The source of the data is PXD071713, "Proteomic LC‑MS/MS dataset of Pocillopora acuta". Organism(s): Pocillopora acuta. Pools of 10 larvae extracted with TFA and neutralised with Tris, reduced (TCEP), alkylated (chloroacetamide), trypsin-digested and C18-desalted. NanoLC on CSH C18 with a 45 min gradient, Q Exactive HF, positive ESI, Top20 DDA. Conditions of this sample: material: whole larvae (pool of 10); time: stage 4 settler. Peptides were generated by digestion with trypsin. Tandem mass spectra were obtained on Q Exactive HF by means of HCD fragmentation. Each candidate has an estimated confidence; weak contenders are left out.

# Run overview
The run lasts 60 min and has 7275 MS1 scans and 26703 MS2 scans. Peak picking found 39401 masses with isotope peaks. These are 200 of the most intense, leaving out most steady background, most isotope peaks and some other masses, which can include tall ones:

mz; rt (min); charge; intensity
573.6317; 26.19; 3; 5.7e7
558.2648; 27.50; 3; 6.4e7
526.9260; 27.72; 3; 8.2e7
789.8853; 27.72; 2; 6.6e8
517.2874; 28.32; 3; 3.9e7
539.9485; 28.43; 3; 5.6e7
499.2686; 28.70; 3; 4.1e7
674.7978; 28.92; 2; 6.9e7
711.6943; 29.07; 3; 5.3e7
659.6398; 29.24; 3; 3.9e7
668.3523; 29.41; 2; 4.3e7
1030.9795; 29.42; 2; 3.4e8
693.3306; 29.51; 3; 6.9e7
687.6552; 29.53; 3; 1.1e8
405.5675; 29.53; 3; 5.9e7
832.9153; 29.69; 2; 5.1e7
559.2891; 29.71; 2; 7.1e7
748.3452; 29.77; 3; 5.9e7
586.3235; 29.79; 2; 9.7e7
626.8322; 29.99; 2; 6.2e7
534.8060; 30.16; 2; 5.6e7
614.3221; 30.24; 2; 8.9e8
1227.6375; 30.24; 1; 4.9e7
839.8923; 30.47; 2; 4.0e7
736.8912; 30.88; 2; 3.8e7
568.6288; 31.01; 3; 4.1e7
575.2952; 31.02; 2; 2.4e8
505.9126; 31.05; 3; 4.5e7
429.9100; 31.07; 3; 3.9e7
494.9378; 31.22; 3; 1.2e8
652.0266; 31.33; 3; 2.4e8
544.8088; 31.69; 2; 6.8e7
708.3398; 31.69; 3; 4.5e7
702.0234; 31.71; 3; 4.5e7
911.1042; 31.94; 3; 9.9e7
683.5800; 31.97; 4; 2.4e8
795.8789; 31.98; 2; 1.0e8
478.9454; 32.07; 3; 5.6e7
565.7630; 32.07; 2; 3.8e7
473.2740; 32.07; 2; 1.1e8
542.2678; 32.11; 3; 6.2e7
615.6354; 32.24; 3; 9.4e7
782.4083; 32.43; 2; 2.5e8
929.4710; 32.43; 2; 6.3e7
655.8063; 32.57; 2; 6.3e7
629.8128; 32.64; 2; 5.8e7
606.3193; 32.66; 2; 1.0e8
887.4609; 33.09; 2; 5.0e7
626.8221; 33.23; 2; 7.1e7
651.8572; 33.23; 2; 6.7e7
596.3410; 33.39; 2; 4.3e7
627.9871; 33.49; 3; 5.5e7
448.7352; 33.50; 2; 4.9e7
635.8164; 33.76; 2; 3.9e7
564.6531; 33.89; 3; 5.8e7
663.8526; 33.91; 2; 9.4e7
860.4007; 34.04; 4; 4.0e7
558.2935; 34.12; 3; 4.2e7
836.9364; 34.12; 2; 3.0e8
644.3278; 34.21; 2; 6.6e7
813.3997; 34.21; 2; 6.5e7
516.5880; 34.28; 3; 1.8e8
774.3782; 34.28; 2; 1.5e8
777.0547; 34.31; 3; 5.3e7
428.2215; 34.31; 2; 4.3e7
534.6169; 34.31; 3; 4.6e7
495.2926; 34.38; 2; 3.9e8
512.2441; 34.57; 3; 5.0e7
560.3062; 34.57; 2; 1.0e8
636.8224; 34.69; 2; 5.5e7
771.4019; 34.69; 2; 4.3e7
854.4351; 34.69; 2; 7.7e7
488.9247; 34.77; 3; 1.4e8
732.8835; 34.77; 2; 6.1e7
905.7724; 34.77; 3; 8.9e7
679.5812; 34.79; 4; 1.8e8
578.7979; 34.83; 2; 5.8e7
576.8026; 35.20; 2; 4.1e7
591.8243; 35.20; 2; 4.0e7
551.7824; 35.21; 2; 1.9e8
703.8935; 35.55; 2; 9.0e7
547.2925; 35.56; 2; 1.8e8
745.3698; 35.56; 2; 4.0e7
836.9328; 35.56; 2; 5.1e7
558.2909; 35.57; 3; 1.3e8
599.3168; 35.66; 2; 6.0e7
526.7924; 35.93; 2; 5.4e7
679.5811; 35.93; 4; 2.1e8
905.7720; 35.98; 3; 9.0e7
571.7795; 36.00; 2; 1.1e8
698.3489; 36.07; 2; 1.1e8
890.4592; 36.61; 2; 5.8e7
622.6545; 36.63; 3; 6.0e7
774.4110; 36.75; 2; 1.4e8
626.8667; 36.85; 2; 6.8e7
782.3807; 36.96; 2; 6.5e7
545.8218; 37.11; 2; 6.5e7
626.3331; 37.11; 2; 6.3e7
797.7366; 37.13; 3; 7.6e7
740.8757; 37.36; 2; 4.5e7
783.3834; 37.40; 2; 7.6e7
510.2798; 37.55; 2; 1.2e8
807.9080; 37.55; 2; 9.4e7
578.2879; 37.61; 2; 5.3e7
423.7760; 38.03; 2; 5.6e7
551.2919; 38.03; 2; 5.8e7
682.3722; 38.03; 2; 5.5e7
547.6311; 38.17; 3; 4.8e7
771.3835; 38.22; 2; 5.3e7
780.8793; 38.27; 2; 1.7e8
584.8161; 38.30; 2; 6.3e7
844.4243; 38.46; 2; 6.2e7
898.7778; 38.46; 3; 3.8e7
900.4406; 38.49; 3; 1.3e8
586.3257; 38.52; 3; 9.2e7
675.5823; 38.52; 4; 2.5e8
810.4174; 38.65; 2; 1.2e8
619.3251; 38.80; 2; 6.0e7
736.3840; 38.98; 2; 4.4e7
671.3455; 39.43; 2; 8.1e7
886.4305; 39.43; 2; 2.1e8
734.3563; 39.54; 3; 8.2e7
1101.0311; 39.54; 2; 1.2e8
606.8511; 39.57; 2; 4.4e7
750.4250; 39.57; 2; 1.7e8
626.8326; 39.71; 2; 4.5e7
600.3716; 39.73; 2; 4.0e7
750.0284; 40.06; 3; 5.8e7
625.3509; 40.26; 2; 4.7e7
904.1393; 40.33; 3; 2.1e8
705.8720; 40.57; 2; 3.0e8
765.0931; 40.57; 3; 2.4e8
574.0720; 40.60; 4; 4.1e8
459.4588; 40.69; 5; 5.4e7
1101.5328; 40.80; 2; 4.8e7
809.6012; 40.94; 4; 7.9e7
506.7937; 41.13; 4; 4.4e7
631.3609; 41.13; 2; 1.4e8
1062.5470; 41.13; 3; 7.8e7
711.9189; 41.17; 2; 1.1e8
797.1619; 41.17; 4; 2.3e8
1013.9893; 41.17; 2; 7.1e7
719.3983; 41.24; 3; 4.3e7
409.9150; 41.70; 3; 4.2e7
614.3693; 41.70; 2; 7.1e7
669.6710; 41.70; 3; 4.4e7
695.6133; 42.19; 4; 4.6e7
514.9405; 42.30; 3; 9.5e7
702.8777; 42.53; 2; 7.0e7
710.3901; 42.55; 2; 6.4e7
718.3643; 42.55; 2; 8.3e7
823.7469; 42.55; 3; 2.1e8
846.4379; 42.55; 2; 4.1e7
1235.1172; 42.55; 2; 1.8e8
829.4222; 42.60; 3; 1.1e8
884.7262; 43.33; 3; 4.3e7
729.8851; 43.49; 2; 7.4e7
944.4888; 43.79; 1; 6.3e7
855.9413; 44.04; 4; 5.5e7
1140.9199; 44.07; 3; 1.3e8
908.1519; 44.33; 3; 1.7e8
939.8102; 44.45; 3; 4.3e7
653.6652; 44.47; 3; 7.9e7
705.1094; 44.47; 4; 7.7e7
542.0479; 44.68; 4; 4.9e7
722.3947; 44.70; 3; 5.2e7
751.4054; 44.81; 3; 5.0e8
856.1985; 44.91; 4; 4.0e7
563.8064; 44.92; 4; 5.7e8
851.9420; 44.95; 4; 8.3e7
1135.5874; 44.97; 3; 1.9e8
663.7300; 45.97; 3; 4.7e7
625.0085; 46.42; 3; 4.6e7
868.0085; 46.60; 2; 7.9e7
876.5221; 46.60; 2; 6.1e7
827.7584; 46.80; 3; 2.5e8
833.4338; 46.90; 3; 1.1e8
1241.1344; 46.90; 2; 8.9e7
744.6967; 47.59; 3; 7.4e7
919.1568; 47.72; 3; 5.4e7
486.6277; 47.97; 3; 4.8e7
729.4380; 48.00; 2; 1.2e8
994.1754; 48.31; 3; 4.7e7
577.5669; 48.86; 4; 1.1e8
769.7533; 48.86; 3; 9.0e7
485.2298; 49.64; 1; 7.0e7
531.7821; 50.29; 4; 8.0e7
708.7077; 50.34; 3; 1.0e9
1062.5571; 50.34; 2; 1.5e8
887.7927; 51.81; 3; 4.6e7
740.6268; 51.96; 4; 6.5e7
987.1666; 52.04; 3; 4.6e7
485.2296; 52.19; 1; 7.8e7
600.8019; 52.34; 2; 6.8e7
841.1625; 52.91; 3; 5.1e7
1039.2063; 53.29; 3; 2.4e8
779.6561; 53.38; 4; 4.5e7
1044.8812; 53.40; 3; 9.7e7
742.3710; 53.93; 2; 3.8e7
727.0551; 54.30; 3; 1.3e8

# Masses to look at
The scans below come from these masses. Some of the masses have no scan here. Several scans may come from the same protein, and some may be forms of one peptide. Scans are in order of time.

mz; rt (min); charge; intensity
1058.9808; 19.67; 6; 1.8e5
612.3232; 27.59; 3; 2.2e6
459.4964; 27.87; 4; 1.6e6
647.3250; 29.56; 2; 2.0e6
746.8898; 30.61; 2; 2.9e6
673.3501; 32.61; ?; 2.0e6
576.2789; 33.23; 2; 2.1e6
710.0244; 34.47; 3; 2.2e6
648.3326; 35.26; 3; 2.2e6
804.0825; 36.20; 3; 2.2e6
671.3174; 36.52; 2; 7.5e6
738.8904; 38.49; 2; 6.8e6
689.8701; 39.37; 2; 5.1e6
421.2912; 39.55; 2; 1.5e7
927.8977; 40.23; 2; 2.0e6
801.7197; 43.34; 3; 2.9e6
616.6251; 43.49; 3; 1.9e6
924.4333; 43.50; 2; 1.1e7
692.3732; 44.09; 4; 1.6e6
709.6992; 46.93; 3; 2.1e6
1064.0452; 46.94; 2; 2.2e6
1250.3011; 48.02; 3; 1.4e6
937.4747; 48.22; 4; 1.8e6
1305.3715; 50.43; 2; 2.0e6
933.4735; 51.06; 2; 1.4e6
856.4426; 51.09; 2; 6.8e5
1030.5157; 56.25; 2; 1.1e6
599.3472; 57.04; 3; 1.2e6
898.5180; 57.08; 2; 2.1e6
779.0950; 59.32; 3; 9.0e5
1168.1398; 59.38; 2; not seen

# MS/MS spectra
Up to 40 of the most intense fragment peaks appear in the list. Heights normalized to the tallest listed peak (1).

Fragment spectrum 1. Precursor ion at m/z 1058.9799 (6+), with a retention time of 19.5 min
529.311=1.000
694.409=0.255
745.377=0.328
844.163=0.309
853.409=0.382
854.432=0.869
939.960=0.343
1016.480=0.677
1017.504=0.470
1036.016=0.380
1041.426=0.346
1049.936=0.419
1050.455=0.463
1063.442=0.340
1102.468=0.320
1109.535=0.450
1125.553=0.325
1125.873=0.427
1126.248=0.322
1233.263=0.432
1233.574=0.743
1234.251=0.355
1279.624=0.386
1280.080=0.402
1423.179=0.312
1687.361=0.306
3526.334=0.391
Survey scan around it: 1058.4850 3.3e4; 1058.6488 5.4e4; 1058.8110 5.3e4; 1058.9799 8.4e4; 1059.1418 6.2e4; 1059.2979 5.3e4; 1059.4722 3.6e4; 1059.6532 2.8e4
Fragment ions: no ion series assigned
Candidates: none found

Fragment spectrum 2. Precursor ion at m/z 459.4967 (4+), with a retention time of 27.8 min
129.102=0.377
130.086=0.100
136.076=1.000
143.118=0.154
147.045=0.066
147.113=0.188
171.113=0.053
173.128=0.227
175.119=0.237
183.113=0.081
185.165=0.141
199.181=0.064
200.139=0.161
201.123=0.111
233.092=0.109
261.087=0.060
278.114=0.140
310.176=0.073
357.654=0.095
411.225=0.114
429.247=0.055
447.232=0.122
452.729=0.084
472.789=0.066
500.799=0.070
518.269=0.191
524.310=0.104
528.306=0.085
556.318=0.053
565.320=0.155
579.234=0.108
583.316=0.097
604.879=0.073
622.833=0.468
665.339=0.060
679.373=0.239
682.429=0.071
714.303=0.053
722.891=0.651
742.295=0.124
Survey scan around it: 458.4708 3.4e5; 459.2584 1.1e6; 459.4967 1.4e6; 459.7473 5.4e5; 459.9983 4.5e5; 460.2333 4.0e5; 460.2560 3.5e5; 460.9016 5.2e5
Fragment ions: 175.12 is y1+ +R, 500.80 is y8++, 565.32 is y9++ +E, 622.83 is y10++ +D, 679.37 is y11++ +L, 722.89 is y12++ +S, 278.11 is b2+ +YN, 200.14 is y3-NH3++, 556.32 is y9-H2O++, 261.09 is b2-NH3+, 173.13 is int(IS-CO), 183.11 is int(IS-H2O), 201.12 is int(IS), 136.08 is imm(Y)
Candidates:
  YNISLDEERDLALKR (99%)

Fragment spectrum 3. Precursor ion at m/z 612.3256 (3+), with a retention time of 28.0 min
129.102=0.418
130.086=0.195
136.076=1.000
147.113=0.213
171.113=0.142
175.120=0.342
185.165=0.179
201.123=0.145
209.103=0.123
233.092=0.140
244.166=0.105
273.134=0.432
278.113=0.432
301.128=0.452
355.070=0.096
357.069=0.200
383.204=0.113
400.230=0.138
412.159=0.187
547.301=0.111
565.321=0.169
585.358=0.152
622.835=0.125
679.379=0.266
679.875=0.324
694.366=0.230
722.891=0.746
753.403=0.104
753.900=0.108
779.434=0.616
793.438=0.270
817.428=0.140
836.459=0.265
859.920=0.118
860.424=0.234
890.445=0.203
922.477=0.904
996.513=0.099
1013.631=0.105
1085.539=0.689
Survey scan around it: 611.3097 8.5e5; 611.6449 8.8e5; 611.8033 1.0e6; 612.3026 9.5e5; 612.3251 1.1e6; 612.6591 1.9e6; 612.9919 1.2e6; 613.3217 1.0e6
The same neutral mass as scan 2, in a different charge state and at about the same time. The peaks in common include that scan's b2+, y1+, y9++, y10++, y11++ and y12++.
Fragment ions: 175.12 is y1+ +R, 565.32 is y9++, 622.84 is y10++ +D, 679.38 is y11++ +L, 722.89 is y12++ +S, 779.43 is y13++ +I, 836.46 is y14++ +N, 278.11 is b2+ +YN, 136.08 is imm(Y), 679.88 is y11++ 13C
Candidates:
  YNISLDEERDLALKR (99%)

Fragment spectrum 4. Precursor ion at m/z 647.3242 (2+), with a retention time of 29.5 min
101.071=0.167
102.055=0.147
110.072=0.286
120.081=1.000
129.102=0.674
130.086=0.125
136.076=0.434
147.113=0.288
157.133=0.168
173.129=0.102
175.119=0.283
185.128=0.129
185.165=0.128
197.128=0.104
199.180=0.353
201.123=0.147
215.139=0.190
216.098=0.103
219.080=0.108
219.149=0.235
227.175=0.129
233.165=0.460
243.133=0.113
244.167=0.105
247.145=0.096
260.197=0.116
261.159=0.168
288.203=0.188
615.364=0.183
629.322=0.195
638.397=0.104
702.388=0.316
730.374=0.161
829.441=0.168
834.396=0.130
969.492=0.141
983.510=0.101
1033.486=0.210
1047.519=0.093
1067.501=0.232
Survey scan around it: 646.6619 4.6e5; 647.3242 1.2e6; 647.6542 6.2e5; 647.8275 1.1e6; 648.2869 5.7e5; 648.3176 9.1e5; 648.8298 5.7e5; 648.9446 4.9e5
Fragment ions: 147.11 is y1+ +K, 244.17 is y2+ +P, 702.39 is y6+, 1033.49 is y9+ +SED, 261.16 is b2+ +IF, 129.10 is y1-H2O+, 130.09 is y1-NH3+, 969.49 is y9-CH4SO+, 233.17 is a2+, 102.06 is imm(E), 120.08 is imm(F)
Candidates:
  IFSEDPLM[+15.9949]TPK (90%)

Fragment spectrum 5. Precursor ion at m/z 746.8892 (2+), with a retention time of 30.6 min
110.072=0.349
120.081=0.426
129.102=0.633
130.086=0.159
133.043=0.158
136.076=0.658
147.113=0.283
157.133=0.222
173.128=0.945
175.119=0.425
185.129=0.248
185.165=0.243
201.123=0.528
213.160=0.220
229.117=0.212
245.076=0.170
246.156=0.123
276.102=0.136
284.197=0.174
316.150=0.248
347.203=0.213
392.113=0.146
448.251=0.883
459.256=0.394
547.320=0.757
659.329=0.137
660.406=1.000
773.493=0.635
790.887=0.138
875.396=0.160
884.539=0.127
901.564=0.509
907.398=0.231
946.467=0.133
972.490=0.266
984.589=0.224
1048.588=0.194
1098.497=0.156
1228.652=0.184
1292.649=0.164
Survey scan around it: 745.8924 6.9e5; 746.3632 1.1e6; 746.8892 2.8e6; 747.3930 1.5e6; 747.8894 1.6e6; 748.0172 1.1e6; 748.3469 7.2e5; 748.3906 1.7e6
Fragment ions: 175.12 is y1+ +R, 246.16 is y2+ +A, 347.20 is y3+ +T, 448.25 is y4+ +T, 547.32 is y5+ +V, 660.41 is y6+ +L, 773.49 is y7+ +L, 1048.59 is y9+ +M[+15.9949]Q, 1292.65 is y11+ +DE, 201.12 is b2+ +SL, 316.15 is b3+ +D, 946.47 is b8+, 984.59 is y9-CH4SO+, 1228.65 is y11-CH4SO+, 173.13 is a2+, 185.17 is int(LV-CO), 213.16 is int(LV), 229.12 is int(LD), 245.08 is int(DE), 276.10 is int(M[+15.9949]Q), 392.11 is int(DEM[+15.9949])
Candidates:
  SLDEM[+15.9949]QLLVTTAR (99%)

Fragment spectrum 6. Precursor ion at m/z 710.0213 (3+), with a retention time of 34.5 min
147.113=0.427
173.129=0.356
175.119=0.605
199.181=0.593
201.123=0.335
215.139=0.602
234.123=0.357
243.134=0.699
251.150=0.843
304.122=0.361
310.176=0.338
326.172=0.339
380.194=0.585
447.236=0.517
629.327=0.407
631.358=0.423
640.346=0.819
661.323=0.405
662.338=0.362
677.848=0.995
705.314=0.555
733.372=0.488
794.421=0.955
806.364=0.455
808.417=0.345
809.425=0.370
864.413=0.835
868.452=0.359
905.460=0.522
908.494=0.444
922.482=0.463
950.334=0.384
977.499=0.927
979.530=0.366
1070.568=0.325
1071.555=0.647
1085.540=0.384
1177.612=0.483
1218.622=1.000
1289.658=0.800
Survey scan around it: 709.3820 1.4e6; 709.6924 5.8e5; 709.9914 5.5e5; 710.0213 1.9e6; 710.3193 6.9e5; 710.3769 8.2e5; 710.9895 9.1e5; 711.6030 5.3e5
Fragment ions: 147.11 is y1+ +K, 310.18 is y2+ +Y, 447.24 is y3+ +H, 631.36 is y5+ +AL, 794.42 is y6+ +Y, 922.48 is y7+ +Q, 1085.54 is y8+ +Y, 251.15 is b2+ +LH, 380.19 is b3+ +E, 640.35 is b5+ +LF, 868.45 is b7+ +ID, 905.46 is y7-NH3+
Candidates:
  LHELFIDSSYQYALHYK picked at isotope +1 (99%)

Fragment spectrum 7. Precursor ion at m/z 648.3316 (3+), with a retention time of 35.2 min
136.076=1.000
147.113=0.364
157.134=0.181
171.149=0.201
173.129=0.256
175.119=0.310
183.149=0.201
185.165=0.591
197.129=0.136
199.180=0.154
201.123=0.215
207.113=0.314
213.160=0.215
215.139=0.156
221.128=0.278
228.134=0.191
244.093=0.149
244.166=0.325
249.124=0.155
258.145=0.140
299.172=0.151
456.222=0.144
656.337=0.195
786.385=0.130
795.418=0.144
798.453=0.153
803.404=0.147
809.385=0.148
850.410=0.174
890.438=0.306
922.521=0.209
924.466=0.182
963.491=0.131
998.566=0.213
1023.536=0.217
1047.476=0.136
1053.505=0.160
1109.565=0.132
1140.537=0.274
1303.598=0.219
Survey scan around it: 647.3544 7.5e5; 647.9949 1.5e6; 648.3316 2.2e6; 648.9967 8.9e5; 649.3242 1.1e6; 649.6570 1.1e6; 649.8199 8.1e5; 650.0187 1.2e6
Fragment ions: no ion series assigned
Candidates: unknown

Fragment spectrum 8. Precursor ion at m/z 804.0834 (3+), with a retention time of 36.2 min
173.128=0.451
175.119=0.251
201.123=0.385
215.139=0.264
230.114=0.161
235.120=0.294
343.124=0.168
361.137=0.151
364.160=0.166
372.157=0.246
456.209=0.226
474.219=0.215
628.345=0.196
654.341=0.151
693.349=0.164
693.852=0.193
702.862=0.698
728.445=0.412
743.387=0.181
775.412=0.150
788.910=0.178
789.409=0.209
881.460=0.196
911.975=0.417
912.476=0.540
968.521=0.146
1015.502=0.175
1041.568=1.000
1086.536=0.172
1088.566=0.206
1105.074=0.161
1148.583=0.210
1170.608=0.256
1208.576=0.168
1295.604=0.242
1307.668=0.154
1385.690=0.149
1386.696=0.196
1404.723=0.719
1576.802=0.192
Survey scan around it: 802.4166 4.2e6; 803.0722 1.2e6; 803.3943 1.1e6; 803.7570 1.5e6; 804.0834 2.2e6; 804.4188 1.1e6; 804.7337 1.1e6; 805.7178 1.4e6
Fragment ions: 175.12 is y1+ +R, 728.45 is y7+, 1041.57 is y10+ +PTD, 1170.61 is y11+ +E, 1307.67 is y12+ +H, 654.34 is y12++, 1404.72 is y13+ +P, 702.86 is y13++, 1576.80 is y15+ +TA, 788.91 is y15++, 911.98 is y17++ +FV, 968.52 is y18++ +I, 1105.07 is y21++ +GDT, 1148.58 is y22++ +S, 201.12 is b2+ +IS, 474.22 is b5+ +GDT, 1386.70 is y13-H2O+, 693.85 is y13-H2O++, 456.21 is b5-H2O+, 173.13 is a2+, 215.14 is int(TI), 235.12 is int(PH), 361.14 is int(SGDT), 364.16 is int(PHE), 789.41 is y15++ 13C, 912.48 is y17++ 13C
Candidates:
  ISGDTIFVTAPHEPTDGIIGVNR picked at isotope +1 (90%)

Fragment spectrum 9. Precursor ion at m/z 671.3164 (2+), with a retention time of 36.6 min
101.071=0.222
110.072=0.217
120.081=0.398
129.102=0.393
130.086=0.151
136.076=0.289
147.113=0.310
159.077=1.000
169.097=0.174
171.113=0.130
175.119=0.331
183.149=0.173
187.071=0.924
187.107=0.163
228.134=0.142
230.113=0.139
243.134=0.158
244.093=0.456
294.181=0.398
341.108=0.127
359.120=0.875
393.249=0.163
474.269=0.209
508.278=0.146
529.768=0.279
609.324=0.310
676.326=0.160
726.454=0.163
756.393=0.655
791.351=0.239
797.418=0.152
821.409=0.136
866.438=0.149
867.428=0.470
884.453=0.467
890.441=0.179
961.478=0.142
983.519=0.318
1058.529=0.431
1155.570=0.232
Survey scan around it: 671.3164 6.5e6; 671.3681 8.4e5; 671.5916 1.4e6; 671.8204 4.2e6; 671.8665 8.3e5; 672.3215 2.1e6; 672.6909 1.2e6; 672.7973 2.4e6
Fragment ions: 147.11 is y1+ +K, 294.18 is y2+ +F, 393.25 is y3+ +V, 508.28 is y4+ +D, 609.32 is y5+ +T, 756.39 is y6+ +F, 884.45 is y7+ +Q, 983.52 is y8+ +V, 1155.57 is y10+ +GD, 187.07 is b2+ +DA, 244.09 is b3+ +G, 359.12 is b4+ +D, 129.10 is y1-H2O+, 130.09 is y1-NH3+, 866.44 is y7-H2O+, 867.43 is y7-NH3+, 341.11 is b4-H2O+, 159.08 is a2+, 228.13 is int(VQ), 101.07 is imm(Q), 120.08 is imm(F)
Candidates:
  DAGDVQFTDVFK (90%)

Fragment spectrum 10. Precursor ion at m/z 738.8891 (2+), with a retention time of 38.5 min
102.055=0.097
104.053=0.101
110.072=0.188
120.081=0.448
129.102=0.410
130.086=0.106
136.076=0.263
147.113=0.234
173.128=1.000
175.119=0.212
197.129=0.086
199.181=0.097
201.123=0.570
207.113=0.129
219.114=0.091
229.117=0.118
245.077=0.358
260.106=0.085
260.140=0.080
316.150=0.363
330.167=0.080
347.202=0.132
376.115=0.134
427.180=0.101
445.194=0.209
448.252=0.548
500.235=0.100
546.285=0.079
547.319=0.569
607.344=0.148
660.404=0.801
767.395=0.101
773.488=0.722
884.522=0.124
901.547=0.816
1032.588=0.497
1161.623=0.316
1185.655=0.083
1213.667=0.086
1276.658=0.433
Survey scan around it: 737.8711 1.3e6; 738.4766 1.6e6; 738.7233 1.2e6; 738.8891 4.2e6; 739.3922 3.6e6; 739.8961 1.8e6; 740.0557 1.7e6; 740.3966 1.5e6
Relative to scan 5, the neutral mass is about 16.00 Da lighter. The peaks in common include scan 5's b2+, b3+, y1+, y3+, y4+, y5+, y6+ and y7+. Shifted by that mass: scan 5's y9+ to 1032.59, y11+ to 1276.66.
Fragment ions: 175.12 is y1+ +R, 347.20 is y3+ +TA, 448.25 is y4+ +T, 547.32 is y5+ +V, 660.40 is y6+ +L, 773.49 is y7+ +L, 901.55 is y8+ +Q, 1032.59 is y9+ +M, 1161.62 is y10+ +E, 1276.66 is y11+ +D, 201.12 is b2+ +SL, 316.15 is b3+ +D, 445.19 is b4+ +E, 884.52 is y8-NH3+, 427.18 is b4-H2O+, 173.13 is a2+, 229.12 is int(LD), 245.08 is int(DE), 260.11 is int(MQ), 376.12 is int(DEM), 102.06 is imm(E), 104.05 is imm(M)
Candidates:
  SLDEMQLLVTTAR (99%)

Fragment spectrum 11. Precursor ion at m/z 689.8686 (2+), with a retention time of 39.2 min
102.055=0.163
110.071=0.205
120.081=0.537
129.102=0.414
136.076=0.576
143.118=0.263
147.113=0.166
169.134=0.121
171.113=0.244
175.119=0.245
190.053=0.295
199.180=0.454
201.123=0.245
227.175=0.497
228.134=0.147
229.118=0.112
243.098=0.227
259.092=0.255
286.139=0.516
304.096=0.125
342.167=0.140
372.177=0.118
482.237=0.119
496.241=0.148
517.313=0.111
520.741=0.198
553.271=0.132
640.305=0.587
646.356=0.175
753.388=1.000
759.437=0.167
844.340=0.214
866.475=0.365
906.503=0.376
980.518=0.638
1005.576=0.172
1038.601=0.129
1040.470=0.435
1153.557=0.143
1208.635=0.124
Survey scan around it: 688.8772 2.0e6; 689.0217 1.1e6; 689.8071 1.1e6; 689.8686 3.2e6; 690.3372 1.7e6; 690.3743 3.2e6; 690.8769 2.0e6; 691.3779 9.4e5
Fragment ions: 175.12 is y1+ +R, 482.24 is y4+ +SYG, 553.27 is y5+ +A, 640.31 is y6+ +S, 753.39 is y7+ +L, 866.48 is y8+ +I, 980.52 is y9+ +N, 1208.64 is y11+ +DI, 171.11 is b2+ +GL, 286.14 is b3+ +D, 496.24 is b5-NH3+, 143.12 is a2+, 199.18 is int(IL-CO), 201.12 is int(LS), 227.18 is int(IL), 228.13 is int(IN), 229.12 is int(LD), 136.08 is imm(Y)
Candidates:
  GLDINILSASYGR (99%)

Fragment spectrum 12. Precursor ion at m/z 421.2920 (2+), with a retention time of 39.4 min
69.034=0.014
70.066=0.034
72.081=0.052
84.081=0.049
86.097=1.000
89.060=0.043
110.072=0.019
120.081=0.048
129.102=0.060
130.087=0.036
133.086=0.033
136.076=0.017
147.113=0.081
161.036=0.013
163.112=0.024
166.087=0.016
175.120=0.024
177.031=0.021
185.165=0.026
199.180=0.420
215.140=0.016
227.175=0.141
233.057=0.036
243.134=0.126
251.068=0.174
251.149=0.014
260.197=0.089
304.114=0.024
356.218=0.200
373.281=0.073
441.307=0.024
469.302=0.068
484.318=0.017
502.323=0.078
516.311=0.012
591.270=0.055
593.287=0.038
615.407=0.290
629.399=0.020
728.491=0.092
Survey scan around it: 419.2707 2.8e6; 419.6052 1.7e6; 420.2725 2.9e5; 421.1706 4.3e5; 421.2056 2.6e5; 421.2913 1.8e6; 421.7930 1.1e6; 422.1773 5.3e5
Fragment ions: 147.11 is y1+ +K, 260.20 is y2+ +I, 373.28 is y3+ +L, 502.32 is y4+ +E, 615.41 is y5+ +I, 728.49 is y6+ +L, 227.18 is b2+ +LL, 469.30 is b4+ +IE, 129.10 is y1-H2O+, 130.09 is y1-NH3+, 484.32 is y4-H2O+, 199.18 is a2+, 441.31 is a4+, 215.14 is int(IE-CO), 243.13 is int(IE), 356.22 is int(LIE), 84.08 is imm(K-NH3), 86.10 is imm(L/I)
Candidates:
  LLIELIK (85%)
  something unlisted (15%)

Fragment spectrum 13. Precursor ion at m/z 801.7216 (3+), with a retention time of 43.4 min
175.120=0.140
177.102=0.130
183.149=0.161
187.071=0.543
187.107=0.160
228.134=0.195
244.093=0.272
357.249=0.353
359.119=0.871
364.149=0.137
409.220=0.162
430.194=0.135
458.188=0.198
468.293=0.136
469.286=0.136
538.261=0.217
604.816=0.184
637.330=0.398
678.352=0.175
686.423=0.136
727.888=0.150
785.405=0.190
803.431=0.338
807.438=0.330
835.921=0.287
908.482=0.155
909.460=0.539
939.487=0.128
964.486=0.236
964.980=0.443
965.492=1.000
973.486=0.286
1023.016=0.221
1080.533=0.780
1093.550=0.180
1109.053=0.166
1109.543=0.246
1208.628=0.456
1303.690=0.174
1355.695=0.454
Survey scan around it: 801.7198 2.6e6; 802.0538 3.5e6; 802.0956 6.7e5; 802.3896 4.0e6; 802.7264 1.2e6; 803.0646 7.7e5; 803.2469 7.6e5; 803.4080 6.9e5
Compared with scan 9, the neutral mass is about 1061.52 Da heavier. The peaks in common include scan 9's b2+, b3+ and b4+. Shifted by that mass: scan 9's y1+ to 1208.63 (y11+ here), y2+ to 1355.70 (y12+ here).
Fragment ions: 175.12 is y1+ +R, 409.22 is y3+ +FS, 538.26 is y4+ +E, 637.33 is y5+ +V, 807.44 is y7+ +GI, 908.48 is y8+ +T, 1080.53 is y10+ +DG, 1208.63 is y11+ +K, 604.82 is y11++, 1355.70 is y12+ +F, 678.35 is y12++, 727.89 is y13++ +V, 785.41 is y14++ +D, 835.92 is y15++ +T, 909.46 is y16++ +F, 973.49 is y17++ +Q, 1023.02 is y18++ +V, 1109.05 is y20++ +GD, 187.07 is b2+ +DA, 244.09 is b3+ +G, 359.12 is b4+ +D, 458.19 is b5+ +V, 964.49 is y17-H2O++, 964.98 is y17-NH3++, 430.19 is a5+, 228.13 is int(VQ), 364.15 is int(FTD)
Candidates:
  DAGDVQFTDVFKDGTGIVEFSR (99%)

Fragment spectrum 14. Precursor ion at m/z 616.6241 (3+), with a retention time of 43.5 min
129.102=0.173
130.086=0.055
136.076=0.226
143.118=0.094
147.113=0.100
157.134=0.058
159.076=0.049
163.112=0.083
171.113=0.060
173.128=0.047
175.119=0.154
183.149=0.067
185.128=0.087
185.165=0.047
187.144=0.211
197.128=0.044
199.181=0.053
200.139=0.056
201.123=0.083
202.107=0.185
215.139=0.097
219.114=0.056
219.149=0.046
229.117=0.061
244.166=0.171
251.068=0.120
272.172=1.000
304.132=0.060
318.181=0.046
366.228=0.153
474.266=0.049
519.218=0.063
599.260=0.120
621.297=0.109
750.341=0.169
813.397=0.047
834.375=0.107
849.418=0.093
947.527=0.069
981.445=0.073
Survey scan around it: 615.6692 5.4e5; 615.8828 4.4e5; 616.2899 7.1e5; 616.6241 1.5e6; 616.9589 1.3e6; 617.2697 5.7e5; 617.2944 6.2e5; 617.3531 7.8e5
Fragment ions: 175.12 is y1+ +R, 272.17 is y2+ +P, 621.30 is y5+ +FSD, 750.34 is y6+ +E, 304.13 is b3-H2O+, 519.22 is b6-H2O+, 834.38 is b9-H2O+, 981.45 is b10-H2O+, 159.08 is int(GT), 201.12 is int(VE-CO), 219.11 is int(FA), 229.12 is int(VE), 318.18 is int(AFV), 136.08 is imm(Y)
Candidates:
  YGTGGTPFAFVEFSDPR (90%)

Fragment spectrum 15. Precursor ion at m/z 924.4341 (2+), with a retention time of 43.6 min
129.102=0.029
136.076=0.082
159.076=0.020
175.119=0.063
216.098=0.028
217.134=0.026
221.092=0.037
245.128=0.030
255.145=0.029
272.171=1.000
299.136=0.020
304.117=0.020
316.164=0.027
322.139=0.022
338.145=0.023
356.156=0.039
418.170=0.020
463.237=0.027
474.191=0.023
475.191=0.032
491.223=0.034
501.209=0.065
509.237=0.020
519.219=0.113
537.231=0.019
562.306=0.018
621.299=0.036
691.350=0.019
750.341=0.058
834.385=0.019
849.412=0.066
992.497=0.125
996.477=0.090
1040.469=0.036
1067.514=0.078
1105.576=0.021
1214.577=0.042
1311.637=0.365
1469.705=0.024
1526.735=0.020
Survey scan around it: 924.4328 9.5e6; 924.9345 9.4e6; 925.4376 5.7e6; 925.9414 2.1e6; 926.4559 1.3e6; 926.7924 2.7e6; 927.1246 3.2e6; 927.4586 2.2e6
Same neutral mass as scan 14, in a different charge state and at about the same time. The peaks in common include that scan's y1+, y2+, y5+ and y6+.
Fragment ions: 175.12 is y1+ +R, 272.17 is y2+ +P, 621.30 is y5+ +FSD, 750.34 is y6+ +E, 849.41 is y7+ +V, 996.48 is y8+ +F, 1067.51 is y9+ +A, 1214.58 is y10+ +F, 1311.64 is y11+ +P, 1469.71 is y13+ +GT, 1526.74 is y14+ +G, 221.09 is b2+ +YG, 322.14 is b3+ +T, 537.23 is b6+ +GGT, 255.15 is y2-NH3+, 418.17 is b5-H2O+, 519.22 is b6-H2O+, 834.39 is b9-H2O+, 509.24 is a6+, 159.08 is int(GT), 216.10 is int(GTG), 217.13 is int(PF-CO), 245.13 is int(PF), 316.16 is int(PFA), 463.24 is int(PFAF), 562.31 is int(PFAFV), 691.35 is int(PFAFVE), 136.08 is imm(Y)
Candidates:
  YGTGGTPFAFVEFSDPR (99%)

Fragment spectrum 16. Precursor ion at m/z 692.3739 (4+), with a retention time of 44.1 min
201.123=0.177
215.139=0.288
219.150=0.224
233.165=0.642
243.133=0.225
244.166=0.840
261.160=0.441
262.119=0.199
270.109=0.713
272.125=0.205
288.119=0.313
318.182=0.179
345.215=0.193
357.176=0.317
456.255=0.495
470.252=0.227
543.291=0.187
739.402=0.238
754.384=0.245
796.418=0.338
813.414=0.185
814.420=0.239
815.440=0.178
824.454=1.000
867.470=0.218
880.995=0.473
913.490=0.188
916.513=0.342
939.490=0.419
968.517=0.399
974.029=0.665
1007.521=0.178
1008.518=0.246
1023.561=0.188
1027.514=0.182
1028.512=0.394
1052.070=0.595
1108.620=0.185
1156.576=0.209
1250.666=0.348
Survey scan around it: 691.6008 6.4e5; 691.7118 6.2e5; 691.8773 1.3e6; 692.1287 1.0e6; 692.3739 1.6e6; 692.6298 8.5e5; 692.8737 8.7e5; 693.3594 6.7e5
Fragment ions: no ion series assigned
Candidates: not identified

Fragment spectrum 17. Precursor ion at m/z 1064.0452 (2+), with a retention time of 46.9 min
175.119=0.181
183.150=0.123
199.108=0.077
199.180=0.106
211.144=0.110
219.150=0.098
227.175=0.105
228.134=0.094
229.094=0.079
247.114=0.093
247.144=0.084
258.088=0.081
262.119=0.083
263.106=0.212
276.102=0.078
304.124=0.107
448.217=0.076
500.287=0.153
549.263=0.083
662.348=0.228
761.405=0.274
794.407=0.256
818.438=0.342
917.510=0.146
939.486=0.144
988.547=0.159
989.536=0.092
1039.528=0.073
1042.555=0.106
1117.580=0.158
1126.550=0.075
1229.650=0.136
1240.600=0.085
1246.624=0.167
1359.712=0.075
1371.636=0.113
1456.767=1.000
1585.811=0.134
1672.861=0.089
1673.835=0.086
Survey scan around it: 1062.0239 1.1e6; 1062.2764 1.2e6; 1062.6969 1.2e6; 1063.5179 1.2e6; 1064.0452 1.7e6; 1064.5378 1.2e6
Fragment ions: 175.12 is y1+ +R, 448.22 is y4+ +SAD, 549.26 is y5+ +T, 662.35 is y6+ +L, 761.41 is y7+ +V, 818.44 is y8+ +G, 917.51 is y9+ +V, 988.55 is y10+ +A, 1117.58 is y11+ +E, 1246.62 is y12+ +E, 1359.71 is y13+ +L, 1456.77 is y14+ +P, 1585.81 is y15+ +E, 1672.86 is y16+ +S, 227.18 is b2+ +IL, 199.18 is a2+, 183.15 is int(PL-CO), 211.14 is int(PL), 228.13 is int(LN), 229.09 is int(NN)
Candidates:
  ILNNSEPLEEAVGVLTSADR (99%)

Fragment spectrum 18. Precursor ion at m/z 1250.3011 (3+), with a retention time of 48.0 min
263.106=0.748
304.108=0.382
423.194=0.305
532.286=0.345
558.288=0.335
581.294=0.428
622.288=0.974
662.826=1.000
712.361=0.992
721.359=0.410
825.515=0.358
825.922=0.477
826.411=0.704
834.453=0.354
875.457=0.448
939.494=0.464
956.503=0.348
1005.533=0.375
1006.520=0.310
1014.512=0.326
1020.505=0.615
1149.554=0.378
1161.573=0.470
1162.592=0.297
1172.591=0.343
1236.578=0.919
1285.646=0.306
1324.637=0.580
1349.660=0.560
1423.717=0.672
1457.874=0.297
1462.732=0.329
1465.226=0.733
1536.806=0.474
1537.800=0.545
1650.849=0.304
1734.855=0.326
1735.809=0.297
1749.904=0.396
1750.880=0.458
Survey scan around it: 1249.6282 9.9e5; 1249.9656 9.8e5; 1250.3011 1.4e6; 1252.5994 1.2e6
Fragment ions: 423.19 is y3+ +M[+15.9949]EK, 622.29 is y5+ +AQ, 721.36 is y6+ +V, 834.45 is y7+ +L, 1020.51 is y9+ +GE, 1149.55 is y10+ +E, 1236.58 is y11+ +S, 1349.66 is y12+ +L, 1462.73 is y13+ +L, 1734.86 is y16+ +GSQ, 1014.51 is b9+, 1161.57 is b10+ +F, 581.29 is b10++, 1324.64 is b11+ +Y, 662.83 is b11++, 1423.72 is b12+ +V, 712.36 is b12++, 1536.81 is b13+ +L, 1650.85 is b14+ +N, 825.92 is b14++, 1749.90 is b15+ +V, 875.46 is b15++, 1006.52 is b17++ +FD, 558.29 is y5-CH4SO+, 956.50 is y9-CH4SO+, 1537.80 is b13+ 13C
Candidates:
  HVLVAHNNEFYVLNVFDGSQLLSEGELVAQM[+15.9949]EK picked at isotope +3 (99%)

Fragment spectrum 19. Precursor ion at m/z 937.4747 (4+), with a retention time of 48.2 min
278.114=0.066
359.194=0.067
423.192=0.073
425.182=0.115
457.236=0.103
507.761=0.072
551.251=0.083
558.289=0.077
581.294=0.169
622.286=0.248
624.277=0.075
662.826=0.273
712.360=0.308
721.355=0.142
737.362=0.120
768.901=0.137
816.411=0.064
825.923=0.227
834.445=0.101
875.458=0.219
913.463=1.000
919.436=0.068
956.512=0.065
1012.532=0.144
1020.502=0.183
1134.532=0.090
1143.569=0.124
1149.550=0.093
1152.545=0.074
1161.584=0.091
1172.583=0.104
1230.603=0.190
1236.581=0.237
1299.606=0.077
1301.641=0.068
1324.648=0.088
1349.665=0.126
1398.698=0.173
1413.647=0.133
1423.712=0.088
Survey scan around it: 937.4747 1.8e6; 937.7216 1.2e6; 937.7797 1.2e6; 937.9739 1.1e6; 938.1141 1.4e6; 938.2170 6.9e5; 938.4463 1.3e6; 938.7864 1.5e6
Fragment ions: 423.19 is y3+ +M[+15.9949]EK, 551.25 is y4+ +Q, 622.29 is y5+ +A, 721.36 is y6+ +V, 834.45 is y7+ +L, 1020.50 is y9+ +GE, 1149.55 is y10+ +E, 1236.58 is y11+ +S, 1349.67 is y12+ +L, 507.76 is b9++, 1161.58 is b10+ +F, 581.29 is b10++, 1324.65 is b11+ +Y, 662.83 is b11++, 1423.71 is b12+ +V, 712.36 is b12++, 768.90 is b13++ +L, 825.92 is b14++ +N, 875.46 is b15++ +V, 359.19 is y3-CH4SO+, 558.29 is y5-CH4SO+, 956.51 is y9-CH4SO+, 1172.58 is y11-CH4SO+, 1143.57 is b10-H2O+
Candidates:
  HVLVAHNNEFYVLNVFDGSQLLSEGELVAQM[+15.9949]EK picked at isotope +1 (98%)

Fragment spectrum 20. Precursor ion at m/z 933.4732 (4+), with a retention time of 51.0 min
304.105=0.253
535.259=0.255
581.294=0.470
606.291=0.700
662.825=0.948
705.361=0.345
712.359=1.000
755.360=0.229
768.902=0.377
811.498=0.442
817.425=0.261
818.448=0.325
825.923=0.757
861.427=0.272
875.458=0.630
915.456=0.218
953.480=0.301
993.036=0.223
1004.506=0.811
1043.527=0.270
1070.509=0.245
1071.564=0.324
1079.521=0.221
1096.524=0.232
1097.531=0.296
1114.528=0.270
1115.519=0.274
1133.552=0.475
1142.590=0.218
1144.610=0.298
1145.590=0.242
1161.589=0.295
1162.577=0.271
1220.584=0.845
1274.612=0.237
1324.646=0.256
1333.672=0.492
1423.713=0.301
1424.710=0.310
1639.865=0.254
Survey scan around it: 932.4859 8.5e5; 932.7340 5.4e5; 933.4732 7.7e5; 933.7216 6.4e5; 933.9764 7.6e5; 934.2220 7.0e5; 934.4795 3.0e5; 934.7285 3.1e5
Fragment ions: 535.26 is y4+, 606.29 is y5+ +A, 705.36 is y6+ +V, 818.45 is y7+ +L, 1004.51 is y9+ +GE, 1133.55 is y10+ +E, 1220.58 is y11+ +S, 1333.67 is y12+ +L, 1097.53 is y20++, 1161.59 is b10+, 581.29 is b10++, 1324.65 is b11+ +Y, 662.83 is b11++, 1423.71 is b12+ +V, 712.36 is b12++, 768.90 is b13++ +L, 825.92 is b14++ +N, 875.46 is b15++ +V, 1424.71 is b12+ 13C
Candidates:
  HVLVAHNNEFYVLNVFDGSQLLSEGELVAQMEK picked at isotope +1 (90%)

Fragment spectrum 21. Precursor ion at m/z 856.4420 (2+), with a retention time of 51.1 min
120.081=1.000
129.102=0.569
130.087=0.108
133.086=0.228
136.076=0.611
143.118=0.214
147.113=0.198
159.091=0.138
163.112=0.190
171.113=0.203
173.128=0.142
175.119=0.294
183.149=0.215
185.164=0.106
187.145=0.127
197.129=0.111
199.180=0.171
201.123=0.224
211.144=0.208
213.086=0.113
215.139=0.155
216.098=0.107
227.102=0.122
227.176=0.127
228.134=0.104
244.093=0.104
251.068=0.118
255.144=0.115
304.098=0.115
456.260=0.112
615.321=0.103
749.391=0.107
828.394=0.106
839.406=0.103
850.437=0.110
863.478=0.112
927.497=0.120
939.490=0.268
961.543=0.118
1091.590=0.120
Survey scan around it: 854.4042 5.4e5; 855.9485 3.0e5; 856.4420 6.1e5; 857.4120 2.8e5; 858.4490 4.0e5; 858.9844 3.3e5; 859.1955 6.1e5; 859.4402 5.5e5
Fragment ions: no ion series assigned
Candidates: no reliable match

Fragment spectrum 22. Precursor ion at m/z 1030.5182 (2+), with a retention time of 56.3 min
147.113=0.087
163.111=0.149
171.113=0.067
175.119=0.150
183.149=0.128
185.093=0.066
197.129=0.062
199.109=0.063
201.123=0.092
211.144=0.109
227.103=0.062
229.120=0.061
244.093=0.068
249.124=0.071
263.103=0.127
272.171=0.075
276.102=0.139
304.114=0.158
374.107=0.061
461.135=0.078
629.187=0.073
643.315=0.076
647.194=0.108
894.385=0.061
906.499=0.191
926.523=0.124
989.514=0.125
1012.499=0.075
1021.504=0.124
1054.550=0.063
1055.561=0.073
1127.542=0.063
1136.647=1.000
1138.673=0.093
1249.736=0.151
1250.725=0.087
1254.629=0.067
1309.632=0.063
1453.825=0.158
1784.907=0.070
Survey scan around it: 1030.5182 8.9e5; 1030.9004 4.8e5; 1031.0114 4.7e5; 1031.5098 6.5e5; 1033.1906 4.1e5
Fragment ions: 175.12 is y1+ +R, 643.32 is y5+, 926.52 is y8+ +GLI, 1136.65 is y10+ +PI, 1249.74 is y11+ +I, 1453.83 is y13+ +GF, 1784.91 is y16+ +DSE, 276.10 is b2+ +QM[+15.9949], 374.11 is b3-NH3+, 461.14 is b4-NH3+, 647.19 is b6-NH3+, 1127.54 is b11-CH4SO+, 1021.50 is prec-H2O++, 171.11 is int(IG), 183.15 is int(IP-CO), 211.14 is int(IP)
Candidates:
  QM[+15.9949]DSEGFIPIGLIASFYR (90%)

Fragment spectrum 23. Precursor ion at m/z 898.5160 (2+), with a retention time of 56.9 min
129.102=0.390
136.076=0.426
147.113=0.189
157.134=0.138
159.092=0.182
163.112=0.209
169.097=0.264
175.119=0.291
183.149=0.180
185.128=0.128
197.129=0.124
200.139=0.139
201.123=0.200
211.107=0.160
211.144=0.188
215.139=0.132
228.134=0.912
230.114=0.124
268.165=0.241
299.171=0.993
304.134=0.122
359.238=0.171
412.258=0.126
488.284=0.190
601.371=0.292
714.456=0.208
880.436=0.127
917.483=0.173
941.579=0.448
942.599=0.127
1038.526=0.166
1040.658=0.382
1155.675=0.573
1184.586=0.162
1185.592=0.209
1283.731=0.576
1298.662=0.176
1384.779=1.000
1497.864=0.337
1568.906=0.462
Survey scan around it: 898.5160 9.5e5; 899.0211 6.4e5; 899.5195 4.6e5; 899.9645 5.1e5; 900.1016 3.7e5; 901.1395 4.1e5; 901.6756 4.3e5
Fragment ions: 175.12 is y1+ +R, 359.24 is y3+ +AL, 488.28 is y4+ +E, 601.37 is y5+ +L, 714.46 is y6+ +I, 941.58 is y8+ +NL, 1040.66 is y9+ +V, 1155.68 is y10+ +D, 1283.73 is y11+ +Q, 1384.78 is y12+ +T, 1497.86 is y13+ +L, 1568.91 is y14+ +A, 228.13 is b2+ +VQ, 299.17 is b3+ +A, 412.26 is b4+ +L, 211.11 is b2-NH3+, 200.14 is a2+, 157.13 is int(AL-CO), 185.13 is int(AL), 197.13 is int(LT-H2O), 215.14 is int(LT), 230.11 is int(TQ)
Candidates:
  VQALTQDVNLILEALR (99%)

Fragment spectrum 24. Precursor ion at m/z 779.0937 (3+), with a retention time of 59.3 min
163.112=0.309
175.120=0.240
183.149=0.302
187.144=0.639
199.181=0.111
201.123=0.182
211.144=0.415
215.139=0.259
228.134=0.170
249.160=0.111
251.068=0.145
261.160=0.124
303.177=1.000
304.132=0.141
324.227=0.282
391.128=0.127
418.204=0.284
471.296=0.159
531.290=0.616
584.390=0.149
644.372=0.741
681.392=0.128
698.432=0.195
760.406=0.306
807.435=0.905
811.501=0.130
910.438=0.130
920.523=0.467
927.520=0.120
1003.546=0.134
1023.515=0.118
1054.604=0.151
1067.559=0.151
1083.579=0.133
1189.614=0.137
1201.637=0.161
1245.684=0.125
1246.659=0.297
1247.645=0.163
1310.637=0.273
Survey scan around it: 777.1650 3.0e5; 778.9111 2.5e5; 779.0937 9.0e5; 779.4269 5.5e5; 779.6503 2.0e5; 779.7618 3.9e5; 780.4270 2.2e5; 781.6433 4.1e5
Fragment ions: 175.12 is y1+ +R, 303.18 is y2+ +Q, 418.20 is y3+ +D, 531.29 is y4+ +L, 644.37 is y5+ +I, 807.44 is y6+ +Y, 920.52 is y7+ +L, 1067.56 is y8+ +M[+15.9949], 1310.64 is y11+ +GGE, 215.14 is b2+ +TL, 1189.61 is y10-CH4SO+, 1003.55 is y17-H2O++, 187.14 is a2+, 183.15 is int(LP-CO), 211.14 is int(LP), 228.13 is int(LN), 261.16 is int(LF), 324.23 is int(LPI), 391.13 is int(GGEM[+15.9949]), 471.30 is int(PILF)
Candidates:
  TLPILFLNLGGEM[+15.9949]LYILDQR (99%)

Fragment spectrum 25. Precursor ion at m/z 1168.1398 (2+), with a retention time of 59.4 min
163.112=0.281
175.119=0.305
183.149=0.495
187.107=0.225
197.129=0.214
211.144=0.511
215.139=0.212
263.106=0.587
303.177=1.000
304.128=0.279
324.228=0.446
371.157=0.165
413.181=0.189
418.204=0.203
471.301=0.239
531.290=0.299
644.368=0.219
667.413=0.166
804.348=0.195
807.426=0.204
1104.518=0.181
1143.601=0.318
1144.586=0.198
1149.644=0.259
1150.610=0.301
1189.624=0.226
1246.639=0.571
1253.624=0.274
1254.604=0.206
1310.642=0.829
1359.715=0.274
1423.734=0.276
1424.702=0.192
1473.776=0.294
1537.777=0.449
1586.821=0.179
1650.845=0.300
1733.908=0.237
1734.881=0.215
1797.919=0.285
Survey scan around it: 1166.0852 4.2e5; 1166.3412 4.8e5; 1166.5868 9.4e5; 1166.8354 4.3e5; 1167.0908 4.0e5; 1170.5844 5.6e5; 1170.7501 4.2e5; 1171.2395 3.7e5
The same neutral mass as scan 24, in a different charge state and at about the same time. Shared peaks include that scan's b2+, y1+, y2+, y3+, y4+, y5+, y6+ and y11+.
Fragment ions: 175.12 is y1+ +R, 303.18 is y2+ +Q, 418.20 is y3+ +D, 531.29 is y4+ +L, 644.37 is y5+ +I, 807.43 is y6+ +Y, 1253.62 is y10+, 1310.64 is y11+ +G, 1423.73 is y12+ +L, 1537.78 is y13+ +N, 1650.85 is y14+ +L, 1797.92 is y15+ +F, 215.14 is b2+ +TL, 1189.62 is y10-CH4SO+, 1246.64 is y11-CH4SO+, 1473.78 is y13-CH4SO+, 197.13 is b2-H2O+, 667.41 is b6-H2O+, 183.15 is int(LP-CO), 211.14 is int(LP), 324.23 is int(LPI)
Candidates:
  TLPILFLNLGGEM[+15.9949]LYILDQR (99%)

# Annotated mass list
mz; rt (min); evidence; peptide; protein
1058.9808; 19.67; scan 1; not assigned; -
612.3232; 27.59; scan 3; YNISLDEERDLALKR; acyl-CoA oxidase (A0A3M6T4C8)
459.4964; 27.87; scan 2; YNISLDEERDLALKR; acyl-CoA oxidase (A0A3M6T4C8)
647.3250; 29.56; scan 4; IFSEDPLM[+15.9949]TPK; acyl-CoA oxidase (A0A3M6T4C8)
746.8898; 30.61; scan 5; SLDEM[+15.9949]QLLVTTAR; Choline/carnitine acyltransferase domain-containing protein (A0A3M6V3I9)
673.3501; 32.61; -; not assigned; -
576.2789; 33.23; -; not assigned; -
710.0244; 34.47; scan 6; LHELFIDSSYQYALHYK picked at isotope +1; Choline/carnitine acyltransferase domain-containing protein (A0A3M6V3I9)
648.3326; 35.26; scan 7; not assigned; -
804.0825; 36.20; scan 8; ISGDTIFVTAPHEPTDGIIGVNR picked at isotope +1; -
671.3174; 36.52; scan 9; DAGDVQFTDVFK; RRM domain-containing protein (A0A3M6UEI9)
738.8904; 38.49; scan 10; SLDEMQLLVTTAR; Choline/carnitine acyltransferase domain-containing protein (A0A3M6V3I9)
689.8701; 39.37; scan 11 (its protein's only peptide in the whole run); GLDINILSASYGR; SUEL-type lectin domain-containing protein (A0A3M6UYP5) (rests on one peptide)
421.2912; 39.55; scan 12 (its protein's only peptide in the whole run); LLIELIK; Uncharacterized protein (A0AAU9VV09) (rests on one peptide)
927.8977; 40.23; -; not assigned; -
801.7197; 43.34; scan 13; DAGDVQFTDVFKDGTGIVEFSR; RRM domain-containing protein (A0A3M6UEI9)
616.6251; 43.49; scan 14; YGTGGTPFAFVEFSDPR; RRM domain-containing protein (A0A3M6UEI9)
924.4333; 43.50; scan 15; YGTGGTPFAFVEFSDPR; RRM domain-containing protein (A0A3M6UEI9)
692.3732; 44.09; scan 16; not assigned; -
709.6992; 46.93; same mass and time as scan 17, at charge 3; ILNNSEPLEEAVGVLTSADR; a variant or close relative of Choline/carnitine acyltransferase domain-containing protein (A0A3M6V3I9)
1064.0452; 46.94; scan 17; ILNNSEPLEEAVGVLTSADR; a variant or close relative of Choline/carnitine acyltransferase domain-containing protein (A0A3M6V3I9)
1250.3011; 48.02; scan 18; HVLVAHNNEFYVLNVFDGSQLLSEGELVAQM[+15.9949]EK picked at isotope +3; Choline/carnitine acyltransferase domain-containing protein (A0A3M6V3I9)
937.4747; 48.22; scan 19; HVLVAHNNEFYVLNVFDGSQLLSEGELVAQM[+15.9949]EK picked at isotope +1; Choline/carnitine acyltransferase domain-containing protein (A0A3M6V3I9)
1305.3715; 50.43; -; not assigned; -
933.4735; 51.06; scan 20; HVLVAHNNEFYVLNVFDGSQLLSEGELVAQMEK picked at isotope +1; Choline/carnitine acyltransferase domain-containing protein (A0A3M6V3I9)
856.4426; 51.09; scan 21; not assigned; -
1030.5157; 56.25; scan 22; QM[+15.9949]DSEGFIPIGLIASFYR; HTH La-type RNA-binding domain-containing protein (A0A3M6TTZ9)
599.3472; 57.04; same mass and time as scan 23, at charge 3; VQALTQDVNLILEALR; HTH La-type RNA-binding domain-containing protein (A0A3M6TTZ9)
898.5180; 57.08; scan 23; VQALTQDVNLILEALR; HTH La-type RNA-binding domain-containing protein (A0A3M6TTZ9)
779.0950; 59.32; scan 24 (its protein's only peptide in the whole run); TLPILFLNLGGEM[+15.9949]LYILDQR; Protein OSCP1 (A0A3M6UP08) (rests on one peptide)
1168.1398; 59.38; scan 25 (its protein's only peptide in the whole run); TLPILFLNLGGEM[+15.9949]LYILDQR; Protein OSCP1 (A0A3M6UP08) (rests on one peptide)

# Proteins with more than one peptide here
- Scans 2, 3 and 4: 2 peptides of acyl-CoA oxidase (pdam_00021145, A0A3M6T4C8, Pocillopora damicornis). These scans cover residues 169-194 of its 760 residues.
- Scans 5, 6, 10, 17, 18, 19 and 20: 4 peptides of Choline/carnitine acyltransferase domain-containing protein (pdam_00019955, A0A3M6V3I9, Pocillopora damicornis) or of its close relatives.
- Scans 9, 13, 14 and 15: 3 peptides of RRM domain-containing protein (pdam_00003692, A0A3M6UEI9, Pocillopora damicornis). These scans cover residues 46-62 and 151-172 of its 268 residues.
- Scans 22 and 23: 2 peptides of HTH La-type RNA-binding domain-containing protein (pdam_00012560, A0A3M6TTZ9, Pocillopora damicornis). These scans cover residues 342-375 of its 1088 residues.